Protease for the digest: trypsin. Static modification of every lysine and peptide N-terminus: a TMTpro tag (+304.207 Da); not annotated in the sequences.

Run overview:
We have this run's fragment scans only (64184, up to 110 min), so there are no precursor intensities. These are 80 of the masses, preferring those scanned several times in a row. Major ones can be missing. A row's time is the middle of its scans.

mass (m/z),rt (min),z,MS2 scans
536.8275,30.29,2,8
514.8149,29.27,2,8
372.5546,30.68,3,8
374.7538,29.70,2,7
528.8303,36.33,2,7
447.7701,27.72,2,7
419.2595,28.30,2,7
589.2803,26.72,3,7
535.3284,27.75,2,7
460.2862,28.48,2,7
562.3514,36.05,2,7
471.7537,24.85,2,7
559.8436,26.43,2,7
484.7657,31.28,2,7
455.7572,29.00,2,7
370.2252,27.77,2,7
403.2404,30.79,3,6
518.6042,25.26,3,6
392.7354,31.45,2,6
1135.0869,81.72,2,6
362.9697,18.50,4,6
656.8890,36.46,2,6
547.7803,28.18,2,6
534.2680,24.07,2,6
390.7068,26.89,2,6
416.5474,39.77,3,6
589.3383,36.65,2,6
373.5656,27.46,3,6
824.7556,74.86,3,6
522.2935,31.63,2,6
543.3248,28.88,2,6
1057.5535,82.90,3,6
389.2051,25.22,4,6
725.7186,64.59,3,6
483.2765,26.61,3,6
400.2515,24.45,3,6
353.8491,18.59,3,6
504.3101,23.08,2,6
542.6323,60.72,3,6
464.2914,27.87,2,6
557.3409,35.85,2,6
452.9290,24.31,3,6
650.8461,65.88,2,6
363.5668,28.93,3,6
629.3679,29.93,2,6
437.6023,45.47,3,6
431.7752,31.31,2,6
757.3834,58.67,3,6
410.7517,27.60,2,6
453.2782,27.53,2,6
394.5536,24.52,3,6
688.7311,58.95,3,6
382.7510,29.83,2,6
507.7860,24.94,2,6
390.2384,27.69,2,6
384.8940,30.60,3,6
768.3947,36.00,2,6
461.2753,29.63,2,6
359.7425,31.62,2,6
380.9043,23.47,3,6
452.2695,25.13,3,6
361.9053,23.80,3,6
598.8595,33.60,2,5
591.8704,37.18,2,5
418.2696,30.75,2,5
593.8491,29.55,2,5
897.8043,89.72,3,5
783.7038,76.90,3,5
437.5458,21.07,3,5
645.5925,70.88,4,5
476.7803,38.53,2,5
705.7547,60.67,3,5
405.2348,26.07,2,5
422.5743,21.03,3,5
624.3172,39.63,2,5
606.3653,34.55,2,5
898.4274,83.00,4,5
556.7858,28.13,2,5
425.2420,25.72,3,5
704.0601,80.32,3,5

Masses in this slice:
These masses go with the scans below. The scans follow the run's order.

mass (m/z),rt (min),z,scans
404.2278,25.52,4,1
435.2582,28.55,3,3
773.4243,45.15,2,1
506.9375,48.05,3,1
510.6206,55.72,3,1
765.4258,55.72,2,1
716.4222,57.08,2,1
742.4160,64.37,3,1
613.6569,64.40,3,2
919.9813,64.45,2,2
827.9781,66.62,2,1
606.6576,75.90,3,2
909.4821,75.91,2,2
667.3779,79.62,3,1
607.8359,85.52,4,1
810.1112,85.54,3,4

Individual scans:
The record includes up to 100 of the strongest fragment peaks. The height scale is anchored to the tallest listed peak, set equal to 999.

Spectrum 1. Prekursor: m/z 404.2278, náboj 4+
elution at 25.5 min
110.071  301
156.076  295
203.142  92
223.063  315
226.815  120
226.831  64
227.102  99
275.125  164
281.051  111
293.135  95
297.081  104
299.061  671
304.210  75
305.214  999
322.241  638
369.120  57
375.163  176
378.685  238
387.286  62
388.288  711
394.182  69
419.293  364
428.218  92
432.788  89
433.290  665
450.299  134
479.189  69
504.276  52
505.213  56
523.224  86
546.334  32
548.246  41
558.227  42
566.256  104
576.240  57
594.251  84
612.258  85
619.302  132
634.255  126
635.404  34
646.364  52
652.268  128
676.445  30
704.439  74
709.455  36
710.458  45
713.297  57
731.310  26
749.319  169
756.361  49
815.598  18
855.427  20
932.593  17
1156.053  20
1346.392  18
Peak identities: {"156.076": "y1 +H", "293.135": "y2 +H", "394.182": "y3 +T", "523.224": "y4 +E", "652.268": "y5 +E", "749.319": "y6 +P", "375.163": "y6^2", "433.290": "b2^2 +QK", "546.334": "b4^2 +PE", "275.125": "y2-H2O", "505.213": "y4-H2O", "634.255": "y5-H2O", "731.310": "y6-H2O", "594.251": "int. PEETH", "110.071": "immonium H", "305.214": "cleaved tag"}
Potential peptides:
- QKPEETHH (very high, 99%)

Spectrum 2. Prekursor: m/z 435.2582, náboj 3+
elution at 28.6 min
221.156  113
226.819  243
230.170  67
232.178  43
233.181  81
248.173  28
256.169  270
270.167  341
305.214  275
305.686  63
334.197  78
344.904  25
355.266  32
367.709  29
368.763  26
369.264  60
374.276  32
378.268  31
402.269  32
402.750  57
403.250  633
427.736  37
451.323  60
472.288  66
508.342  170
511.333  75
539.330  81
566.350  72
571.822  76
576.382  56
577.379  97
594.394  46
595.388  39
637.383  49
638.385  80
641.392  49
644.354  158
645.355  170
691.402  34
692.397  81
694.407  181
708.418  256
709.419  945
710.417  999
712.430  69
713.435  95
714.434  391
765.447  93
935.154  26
Peak identities: {"451.323": "y1 +K", "508.342": "y2 +G", "637.383": "y3 +E", "694.407": "y4 +G", "765.447": "y5 +A", "402.269": "b1 +P", "539.330": "b2 +H", "270.167": "b2^2", "305.686": "b3^2 +A", "334.197": "b4^2 +G", "374.276": "a1", "511.333": "a2", "305.214": "cleaved tag"}
Potential peptides:
- PHAGEGK (very high, 99%)

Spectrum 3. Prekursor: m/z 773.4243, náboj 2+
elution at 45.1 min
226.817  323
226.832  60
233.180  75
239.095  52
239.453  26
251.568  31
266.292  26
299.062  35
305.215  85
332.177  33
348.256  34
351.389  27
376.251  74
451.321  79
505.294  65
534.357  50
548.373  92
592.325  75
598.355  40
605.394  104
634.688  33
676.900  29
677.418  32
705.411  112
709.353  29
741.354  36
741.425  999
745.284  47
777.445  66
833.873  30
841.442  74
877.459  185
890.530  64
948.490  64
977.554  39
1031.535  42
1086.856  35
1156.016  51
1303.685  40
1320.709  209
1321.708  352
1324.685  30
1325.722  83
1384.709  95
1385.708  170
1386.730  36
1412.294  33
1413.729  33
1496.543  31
Peak identities: {"451.321": "y1 +K", "598.355": "y2 +M[+15.9949]", "841.442": "y5 +GDA", "376.251": "b1 +A", "505.294": "b2 +E", "592.325": "b3 +S", "705.411": "b4 +I", "877.459": "b6 +GD", "948.490": "b7 +A", "534.357": "y2-CH4SO", "605.394": "y3-CH4SO", "777.445": "y5-CH4SO", "890.530": "y6-CH4SO", "977.554": "y7-CH4SO", "1031.535": "b8-CH4SO", "348.256": "a1", "677.418": "a4", "741.425": "precursor-CH4SO^2", "305.215": "cleaved tag"}
Potential peptides:
- AESIGDAM[+15.9949]K (very high, 99%)

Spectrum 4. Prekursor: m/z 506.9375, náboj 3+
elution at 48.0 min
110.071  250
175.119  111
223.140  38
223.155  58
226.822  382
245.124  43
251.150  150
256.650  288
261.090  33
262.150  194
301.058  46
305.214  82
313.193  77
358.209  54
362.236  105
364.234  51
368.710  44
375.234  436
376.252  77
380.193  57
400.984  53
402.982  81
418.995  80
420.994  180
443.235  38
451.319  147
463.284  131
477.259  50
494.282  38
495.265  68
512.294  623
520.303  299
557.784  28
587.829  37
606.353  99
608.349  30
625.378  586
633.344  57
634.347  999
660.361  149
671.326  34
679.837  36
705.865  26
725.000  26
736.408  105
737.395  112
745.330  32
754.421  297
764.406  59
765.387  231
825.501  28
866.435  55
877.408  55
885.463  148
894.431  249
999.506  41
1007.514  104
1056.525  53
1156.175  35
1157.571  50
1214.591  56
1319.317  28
Peak identities: {"175.119": "y1 +R", "262.150": "y2 +S", "375.234": "y3 +L", "512.294": "y4 +H", "256.650": "y4^2", "625.378": "y5 +L", "313.193": "y5^2", "754.421": "y6 +E", "885.463": "y7 +M", "443.235": "y7^2", "999.506": "y8 +N", "1056.525": "y9 +G", "1157.571": "y10 +T", "362.236": "b1 +G", "463.284": "b2 +T", "520.303": "b3 +G", "634.347": "b4 +N", "765.387": "b5 +M", "894.431": "b6 +E", "1007.514": "b7 +L", "245.124": "y2-NH3", "358.209": "y3-NH3", "494.282": "y4-H2O", "495.265": "y4-NH3", "608.349": "y5-NH3", "736.408": "y6-H2O", "737.395": "y6-NH3", "368.710": "y6-H2O^2", "877.408": "b6-NH3", "606.353": "a4", "866.435": "a6", "223.155": "int. LH-CO", "251.150": "int. LH", "261.090": "int. ME", "364.234": "int. LHL", "380.193": "int. ELH", "110.071": "immonium H", "305.214": "cleaved tag"}
Potential peptides:
- GTGNMELHLSR (very high, 99%)

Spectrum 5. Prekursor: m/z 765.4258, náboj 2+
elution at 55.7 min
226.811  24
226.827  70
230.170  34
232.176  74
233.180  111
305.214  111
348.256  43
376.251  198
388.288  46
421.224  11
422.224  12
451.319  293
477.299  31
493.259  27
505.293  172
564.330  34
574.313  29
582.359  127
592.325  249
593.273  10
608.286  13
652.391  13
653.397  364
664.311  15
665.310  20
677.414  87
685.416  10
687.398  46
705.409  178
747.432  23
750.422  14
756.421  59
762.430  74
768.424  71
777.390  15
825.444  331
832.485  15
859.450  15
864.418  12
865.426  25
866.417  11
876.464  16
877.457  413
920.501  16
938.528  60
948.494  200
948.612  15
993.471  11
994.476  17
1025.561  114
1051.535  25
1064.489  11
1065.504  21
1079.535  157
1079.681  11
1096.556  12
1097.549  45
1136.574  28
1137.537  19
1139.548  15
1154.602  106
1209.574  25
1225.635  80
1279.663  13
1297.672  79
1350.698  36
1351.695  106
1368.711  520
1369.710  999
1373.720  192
Relative to scan 3, this peptide measures about 16.00 Da lighter. The peaks in common include that scan's b1, b2, b3, b4, b6, b7 and y1. Shifted by that mass: that scan's y2 to 582.359, y5 to 825.444.
Peak identities: {"451.319": "y1 +K", "582.359": "y2 +M", "653.397": "y3 +A", "768.424": "y4 +D", "825.444": "y5 +G", "938.528": "y6 +I", "1025.561": "y7 +S", "1154.602": "y8 +E", "376.251": "b1 +A", "505.293": "b2 +E", "592.325": "b3 +S", "705.409": "b4 +I", "762.430": "b5 +G", "877.457": "b6 +D", "948.494": "b7 +A", "1079.535": "b8 +M", "574.313": "b3-H2O", "687.398": "b4-H2O", "859.450": "b6-H2O", "348.256": "a1", "477.299": "a2", "564.330": "a3", "677.414": "a4", "920.501": "a7", "1051.535": "a8", "756.421": "precursor-H2O^2", "305.214": "cleaved tag"}
Potential peptides:
- AESIGDAMK (very high, 99%)

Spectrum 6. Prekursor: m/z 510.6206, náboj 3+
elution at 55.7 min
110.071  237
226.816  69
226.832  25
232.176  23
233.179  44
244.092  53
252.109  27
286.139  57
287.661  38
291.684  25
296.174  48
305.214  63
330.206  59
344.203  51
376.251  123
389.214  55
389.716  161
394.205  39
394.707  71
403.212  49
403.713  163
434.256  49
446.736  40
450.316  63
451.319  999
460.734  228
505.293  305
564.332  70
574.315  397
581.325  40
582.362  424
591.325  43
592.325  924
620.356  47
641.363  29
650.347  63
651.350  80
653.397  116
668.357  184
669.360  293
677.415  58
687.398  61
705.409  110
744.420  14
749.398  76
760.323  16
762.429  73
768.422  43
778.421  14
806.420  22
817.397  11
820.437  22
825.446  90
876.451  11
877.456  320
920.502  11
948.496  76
The same neutral mass as scan 5, at another charge and at about the same time. Shared peaks include that scan's b5, b6, b7, y1, y2, y3, y4 and y5.
Peak identities: {"451.319": "y1 +K", "582.362": "y2 +M", "291.684": "y2^2", "653.397": "y3 +A", "768.422": "y4 +D", "825.446": "y5 +G", "376.251": "b1 +A", "505.293": "b2 +E", "592.325": "b3 +S", "705.409": "b4 +I", "762.429": "b5 +G", "877.456": "b6 +D", "948.496": "b7 +A", "574.315": "b3-H2O", "687.398": "b4-H2O", "744.420": "b5-H2O", "564.332": "a3", "677.415": "a4", "920.502": "a7", "244.092": "int. GDA", "286.139": "int. IGD", "305.214": "cleaved tag"}
Potential peptides:
- AESIGDAMK (very high, 99%)

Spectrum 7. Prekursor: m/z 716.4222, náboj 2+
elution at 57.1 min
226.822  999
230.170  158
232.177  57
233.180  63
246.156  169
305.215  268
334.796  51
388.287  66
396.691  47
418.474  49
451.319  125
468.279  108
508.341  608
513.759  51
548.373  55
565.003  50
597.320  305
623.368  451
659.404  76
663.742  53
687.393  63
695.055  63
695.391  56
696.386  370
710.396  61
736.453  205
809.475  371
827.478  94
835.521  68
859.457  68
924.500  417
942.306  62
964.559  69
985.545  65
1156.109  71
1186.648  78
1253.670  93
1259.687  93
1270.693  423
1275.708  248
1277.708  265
Peak identities: none
Potential peptides: no peptide assigned

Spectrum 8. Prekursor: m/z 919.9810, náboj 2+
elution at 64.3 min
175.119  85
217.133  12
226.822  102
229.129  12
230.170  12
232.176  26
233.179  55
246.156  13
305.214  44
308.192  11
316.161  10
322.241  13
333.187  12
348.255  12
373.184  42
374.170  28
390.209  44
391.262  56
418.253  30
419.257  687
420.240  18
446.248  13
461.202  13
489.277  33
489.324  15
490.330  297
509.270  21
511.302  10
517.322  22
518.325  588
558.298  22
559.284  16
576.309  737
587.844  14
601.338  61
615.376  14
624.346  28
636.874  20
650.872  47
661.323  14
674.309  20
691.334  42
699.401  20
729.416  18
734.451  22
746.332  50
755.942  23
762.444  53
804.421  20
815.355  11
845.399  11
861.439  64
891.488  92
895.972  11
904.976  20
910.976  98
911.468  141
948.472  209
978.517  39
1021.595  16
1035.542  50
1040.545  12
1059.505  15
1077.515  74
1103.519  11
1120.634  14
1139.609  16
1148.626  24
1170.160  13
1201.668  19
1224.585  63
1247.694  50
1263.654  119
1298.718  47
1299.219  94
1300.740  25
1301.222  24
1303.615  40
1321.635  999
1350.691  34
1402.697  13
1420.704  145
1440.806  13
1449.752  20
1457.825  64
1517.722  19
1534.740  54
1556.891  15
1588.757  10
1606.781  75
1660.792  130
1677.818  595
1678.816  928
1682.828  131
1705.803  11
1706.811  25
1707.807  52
Peak identities: {"175.119": "y1 +R", "246.156": "y2 +A", "333.187": "y3 +S", "390.209": "y4 +G", "489.277": "y5 +V", "576.309": "y6 +S", "691.334": "y7 +D", "804.421": "y8 +I", "861.439": "y9 +G", "948.472": "y10 +S", "1077.515": "y11 +E", "1224.585": "y12 +F", "1321.635": "y13 +P", "661.323": "y13^2", "1420.704": "y14 +V", "419.257": "b1 +N", "518.325": "b2 +V", "615.376": "b3 +P", "762.444": "b4 +F", "891.488": "b5 +E", "978.517": "b6 +S", "1035.542": "b7 +G", "1148.626": "b8 +I", "1263.654": "b9 +D", "1350.691": "b10 +S", "1449.752": "b11 +V", "229.129": "y2-NH3", "316.161": "y3-NH3", "373.184": "y4-NH3", "558.298": "y6-H2O", "559.284": "y6-NH3", "674.309": "y7-NH3", "1059.505": "y11-H2O", "1303.615": "y13-H2O", "1402.697": "y14-H2O", "391.262": "a1", "490.330": "a2", "734.451": "a4", "1120.634": "a8", "910.976": "precursor-H2O^2", "911.468": "precursor-NH3^2", "374.170": "int. PFE", "461.202": "int. PFES", "305.214": "cleaved tag"}
Potential peptides:
- NVPFESGIDSVGSAR (very high, 99%)

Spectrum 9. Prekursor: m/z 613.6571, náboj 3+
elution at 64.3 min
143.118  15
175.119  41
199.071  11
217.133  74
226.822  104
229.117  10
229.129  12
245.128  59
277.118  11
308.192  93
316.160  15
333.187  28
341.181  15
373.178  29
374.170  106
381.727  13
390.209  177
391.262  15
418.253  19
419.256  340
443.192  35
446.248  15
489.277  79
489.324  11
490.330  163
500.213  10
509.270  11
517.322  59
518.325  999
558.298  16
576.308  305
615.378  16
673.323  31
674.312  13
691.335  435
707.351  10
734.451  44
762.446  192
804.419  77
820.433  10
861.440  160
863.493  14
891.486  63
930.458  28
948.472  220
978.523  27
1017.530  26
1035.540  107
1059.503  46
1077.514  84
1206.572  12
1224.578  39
The same neutral mass as scan 8, at another charge and at about the same time. The peaks in common include scan 8's y5, y6, y7, y8, y9, y10, y11 and y12.
Peak identities: {"175.119": "y1 +R", "333.187": "y3 +SA", "390.209": "y4 +G", "489.277": "y5 +V", "576.308": "y6 +S", "691.335": "y7 +D", "804.419": "y8 +I", "861.440": "y9 +G", "948.472": "y10 +S", "1077.514": "y11 +E", "1224.578": "y12 +F", "419.256": "b1 +N", "518.325": "b2 +V", "615.378": "b3 +P", "762.446": "b4 +F", "891.486": "b5 +E", "978.523": "b6 +S", "1035.540": "b7 +G", "229.129": "y2-NH3", "316.160": "y3-NH3", "373.178": "y4-NH3", "558.298": "y6-H2O", "673.323": "y7-H2O", "674.312": "y7-NH3", "930.458": "y10-H2O", "1059.503": "y11-H2O", "1206.572": "y12-H2O", "1017.530": "b7-H2O", "391.262": "a1", "490.330": "a2", "734.451": "a4", "863.493": "a5", "217.133": "int. PF-CO", "229.117": "int. ID", "245.128": "int. PF", "277.118": "int. FE", "374.170": "int. PFE"}
Potential peptides:
- NVPFESGIDSVGSAR (very high, 99%)

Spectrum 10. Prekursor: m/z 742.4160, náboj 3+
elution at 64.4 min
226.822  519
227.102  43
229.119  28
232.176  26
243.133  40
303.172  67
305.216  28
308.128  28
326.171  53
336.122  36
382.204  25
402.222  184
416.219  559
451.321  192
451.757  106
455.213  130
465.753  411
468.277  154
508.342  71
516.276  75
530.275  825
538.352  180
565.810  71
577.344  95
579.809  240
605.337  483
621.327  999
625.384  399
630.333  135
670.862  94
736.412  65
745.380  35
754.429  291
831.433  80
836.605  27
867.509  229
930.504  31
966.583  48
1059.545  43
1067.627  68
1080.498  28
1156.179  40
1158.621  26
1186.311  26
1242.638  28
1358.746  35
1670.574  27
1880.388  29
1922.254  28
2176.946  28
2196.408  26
Peak identities: {"451.321": "y1 +K", "538.352": "y2 +S", "625.384": "y3 +S", "754.429": "y4 +E", "867.509": "y5 +I", "966.583": "y6 +V", "1067.627": "y7 +T", "468.277": "b1 +Y", "605.337": "b2 +H", "303.172": "b2^2", "831.433": "b4 +PE", "416.219": "b4^2", "930.504": "b5 +V", "465.753": "b5^2", "1059.545": "b6 +E", "530.275": "b6^2", "1158.621": "b7 +V", "579.809": "b7^2", "630.333": "b8^2 +T", "736.412": "b10^2 +VI", "621.327": "b8-H2O^2", "670.862": "b9-H2O^2", "577.344": "a2", "227.102": "int. PE", "229.119": "int. EV", "243.133": "int. IE", "326.171": "int. PEV", "455.213": "int. PEVE", "305.216": "cleaved tag"}
Potential peptides:
- YHPEVEVTVIESSK (very high, 99%)

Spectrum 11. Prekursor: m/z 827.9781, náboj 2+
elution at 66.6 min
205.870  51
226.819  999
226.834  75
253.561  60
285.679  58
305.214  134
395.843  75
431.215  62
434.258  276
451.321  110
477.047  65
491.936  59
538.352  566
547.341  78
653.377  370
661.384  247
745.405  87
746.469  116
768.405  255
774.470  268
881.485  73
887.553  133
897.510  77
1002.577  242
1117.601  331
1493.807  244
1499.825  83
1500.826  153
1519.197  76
Peak identities: {"451.321": "y1 +K", "538.352": "y2 +S", "653.377": "y3 +N[+0.9840]", "768.405": "y4 +D", "881.485": "y5 +I", "434.258": "b1 +E", "547.341": "b2 +L", "661.384": "b3 +N", "774.470": "b4 +L", "887.553": "b5 +I", "1002.577": "b6 +D", "1117.601": "b7 +N[+0.9840]", "746.469": "a4", "305.214": "cleaved tag"}
Potential peptides:
- ELNLIDN[+0.9840]SK (very high, 99%)

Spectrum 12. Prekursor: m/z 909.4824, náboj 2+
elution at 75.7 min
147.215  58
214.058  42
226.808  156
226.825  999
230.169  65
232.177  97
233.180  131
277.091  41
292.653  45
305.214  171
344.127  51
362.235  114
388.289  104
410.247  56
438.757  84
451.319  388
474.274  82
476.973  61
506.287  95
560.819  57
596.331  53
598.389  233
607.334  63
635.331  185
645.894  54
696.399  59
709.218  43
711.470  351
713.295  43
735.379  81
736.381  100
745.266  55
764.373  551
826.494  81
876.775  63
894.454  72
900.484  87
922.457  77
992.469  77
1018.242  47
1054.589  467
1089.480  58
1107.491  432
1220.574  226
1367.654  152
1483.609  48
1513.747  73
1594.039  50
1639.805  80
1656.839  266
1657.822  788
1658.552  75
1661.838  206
Peak identities: {"451.319": "y1 +K", "598.389": "y2 +F", "711.470": "y3 +L", "826.494": "y4 +D", "1054.589": "y6 +PM", "362.235": "b1 +G", "506.287": "b3 +GS", "635.331": "b4 +E", "764.373": "b5 +E", "992.469": "b7 +PM", "1107.491": "b8 +D", "1220.574": "b9 +L", "1367.654": "b10 +F", "1089.480": "b8-H2O", "607.334": "a4", "736.381": "a5", "900.484": "precursor-H2O^2", "344.127": "int. PMD", "305.214": "cleaved tag"}
Potential peptides:
- GGSEEPMDLFK (very high, 99%)

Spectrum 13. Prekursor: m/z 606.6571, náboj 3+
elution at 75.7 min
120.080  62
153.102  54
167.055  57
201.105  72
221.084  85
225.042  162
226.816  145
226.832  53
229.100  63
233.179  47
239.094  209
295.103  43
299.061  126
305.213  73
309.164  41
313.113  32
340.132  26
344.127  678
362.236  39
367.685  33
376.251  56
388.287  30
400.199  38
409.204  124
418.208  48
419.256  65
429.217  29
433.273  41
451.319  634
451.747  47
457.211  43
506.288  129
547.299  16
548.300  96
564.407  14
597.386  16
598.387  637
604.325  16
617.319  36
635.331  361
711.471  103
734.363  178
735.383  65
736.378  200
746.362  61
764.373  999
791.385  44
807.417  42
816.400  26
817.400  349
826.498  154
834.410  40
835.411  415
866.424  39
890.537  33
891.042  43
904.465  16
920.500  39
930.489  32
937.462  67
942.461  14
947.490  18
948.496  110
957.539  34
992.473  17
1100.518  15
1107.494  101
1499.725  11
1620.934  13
The same neutral mass as scan 12, at another charge and at about the same time. Recurring here: scan 12's b4, b5, b7, b8, y1, y2, y3 and y4.
Peak identities: {"451.319": "y1 +K", "598.387": "y2 +F", "711.471": "y3 +L", "826.498": "y4 +D", "957.539": "y5 +M", "362.236": "b1 +G", "419.256": "b2 +G", "506.288": "b3 +S", "635.331": "b4 +E", "764.373": "b5 +E", "992.473": "b7 +PM", "1107.494": "b8 +D", "617.319": "b4-H2O", "746.362": "b5-H2O", "736.378": "a5", "201.105": "int. PM-CO", "229.100": "int. PM", "344.127": "int. PMD", "457.211": "int. PMDL", "120.080": "immonium F", "305.213": "cleaved tag"}
Potential peptides:
- GGSEEPMDLFK (very high, 99%)

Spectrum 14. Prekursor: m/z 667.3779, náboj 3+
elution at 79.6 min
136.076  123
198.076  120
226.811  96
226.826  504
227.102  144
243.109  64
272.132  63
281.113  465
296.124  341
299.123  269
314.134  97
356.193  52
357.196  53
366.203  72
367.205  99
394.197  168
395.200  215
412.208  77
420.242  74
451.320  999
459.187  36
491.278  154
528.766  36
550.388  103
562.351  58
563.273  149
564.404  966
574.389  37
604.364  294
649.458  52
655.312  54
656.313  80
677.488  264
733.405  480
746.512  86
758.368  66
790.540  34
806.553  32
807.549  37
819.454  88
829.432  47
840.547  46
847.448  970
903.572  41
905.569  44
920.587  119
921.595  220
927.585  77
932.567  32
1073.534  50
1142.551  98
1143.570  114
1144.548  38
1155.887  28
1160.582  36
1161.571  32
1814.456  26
Peak identities: {"451.320": "y1 +K", "564.404": "y2 +L", "677.488": "y3 +I", "840.547": "y4 +Y", "927.585": "y5 +S", "420.242": "b1 +D", "491.278": "b2 +A", "604.364": "b3 +L", "733.405": "b4 +E", "847.448": "b5 +N", "1073.534": "b7 +PE", "1160.582": "b8 +S", "829.432": "b5-H2O", "819.454": "a5", "227.102": "int. PE", "296.124": "int. PES-H2O", "314.134": "int. PES", "136.076": "immonium Y"}
Potential peptides:
- DALENPESYILK (very high, 99%)

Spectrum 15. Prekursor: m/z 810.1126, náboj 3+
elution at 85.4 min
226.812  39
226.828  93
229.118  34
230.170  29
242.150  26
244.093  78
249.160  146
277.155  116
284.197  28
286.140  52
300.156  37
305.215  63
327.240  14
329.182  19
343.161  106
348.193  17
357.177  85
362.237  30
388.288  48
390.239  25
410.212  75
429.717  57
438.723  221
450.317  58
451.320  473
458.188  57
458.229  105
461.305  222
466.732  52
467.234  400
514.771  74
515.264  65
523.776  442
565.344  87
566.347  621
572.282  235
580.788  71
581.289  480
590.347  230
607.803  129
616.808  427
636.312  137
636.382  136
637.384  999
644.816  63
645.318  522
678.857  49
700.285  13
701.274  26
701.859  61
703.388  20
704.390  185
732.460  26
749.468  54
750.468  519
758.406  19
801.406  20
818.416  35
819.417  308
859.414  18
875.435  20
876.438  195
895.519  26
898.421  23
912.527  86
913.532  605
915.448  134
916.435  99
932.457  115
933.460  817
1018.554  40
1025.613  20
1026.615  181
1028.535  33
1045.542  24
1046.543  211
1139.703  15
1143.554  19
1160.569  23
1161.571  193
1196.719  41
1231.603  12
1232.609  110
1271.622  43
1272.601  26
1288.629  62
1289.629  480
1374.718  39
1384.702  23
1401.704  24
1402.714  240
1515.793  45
Peak identities: {"451.320": "y1 +K", "566.347": "y2 +D", "637.384": "y3 +A", "750.468": "y4 +L", "913.532": "y5 +Y", "1026.615": "y6 +I", "1139.703": "y7 +L", "1196.719": "y8 +G", "362.237": "b1 +G", "461.305": "b2 +V", "590.347": "b3 +E", "704.390": "b4 +N", "819.417": "b5 +D", "876.438": "b6 +G", "933.460": "b7 +G", "1046.543": "b8 +L", "1161.571": "b9 +D", "1232.609": "b10 +A", "1289.629": "b11 +G", "1402.714": "b12 +L", "1515.793": "b13 +I", "732.460": "y4-H2O", "895.519": "y5-H2O", "801.406": "b5-H2O", "859.414": "b6-NH3", "915.448": "b7-H2O", "916.435": "b7-NH3", "1028.535": "b8-H2O", "1143.554": "b9-H2O", "1271.622": "b11-H2O", "1272.601": "b11-NH3", "1384.702": "b12-H2O", "1018.554": "a8", "1374.718": "a12", "229.118": "int. VE", "242.150": "int. AGL", "244.093": "int. EN", "249.160": "int. IY-CO", "277.155": "int. IY", "284.197": "int. GLI", "286.140": "int. GLD", "300.156": "int. LDA", "343.161": "int. VEN", "348.193": "int. YLA", "357.177": "int. GLDA", "390.239": "int. LIY", "458.188": "int. VEND", "305.215": "cleaved tag"}
Potential peptides:
- GVENDGGLDAGLIYLADK (very high, 99%)

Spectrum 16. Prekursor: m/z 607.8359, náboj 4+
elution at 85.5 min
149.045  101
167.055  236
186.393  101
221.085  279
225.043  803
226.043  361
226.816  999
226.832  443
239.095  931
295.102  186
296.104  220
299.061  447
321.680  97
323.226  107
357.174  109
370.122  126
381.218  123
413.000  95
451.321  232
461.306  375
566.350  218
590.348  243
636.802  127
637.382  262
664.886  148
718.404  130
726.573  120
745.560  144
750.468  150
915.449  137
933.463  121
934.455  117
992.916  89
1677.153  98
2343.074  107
The same neutral mass as scan 15, in a different charge state and at about the same time. Shared peaks include that scan's b2, b3, b7, y1, y2, y3 and y4.
Peak identities: {"451.321": "y1 +K", "566.350": "y2 +D", "637.382": "y3 +A", "750.468": "y4 +L", "461.306": "b2 +GV", "590.348": "b3 +E", "933.463": "b7", "915.449": "b7-H2O"}
Potential peptides:
- GVENDGGLDAGLIYLADK (high, 90%)

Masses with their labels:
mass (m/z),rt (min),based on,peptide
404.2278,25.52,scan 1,QKPEETHH
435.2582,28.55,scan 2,PHAGEGK
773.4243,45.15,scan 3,AESIGDAM[+15.9949]K
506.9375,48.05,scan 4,GTGNMELHLSR
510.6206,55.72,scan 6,AESIGDAMK
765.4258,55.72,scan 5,AESIGDAMK
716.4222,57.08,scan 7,no label
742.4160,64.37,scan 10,YHPEVEVTVIESSK
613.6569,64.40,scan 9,NVPFESGIDSVGSAR
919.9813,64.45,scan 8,NVPFESGIDSVGSAR
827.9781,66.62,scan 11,ELNLIDN[+0.9840]SK
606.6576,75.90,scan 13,GGSEEPMDLFK
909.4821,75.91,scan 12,GGSEEPMDLFK
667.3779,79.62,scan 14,DALENPESYILK
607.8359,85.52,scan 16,GVENDGGLDAGLIYLADK
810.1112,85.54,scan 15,GVENDGGLDAGLIYLADK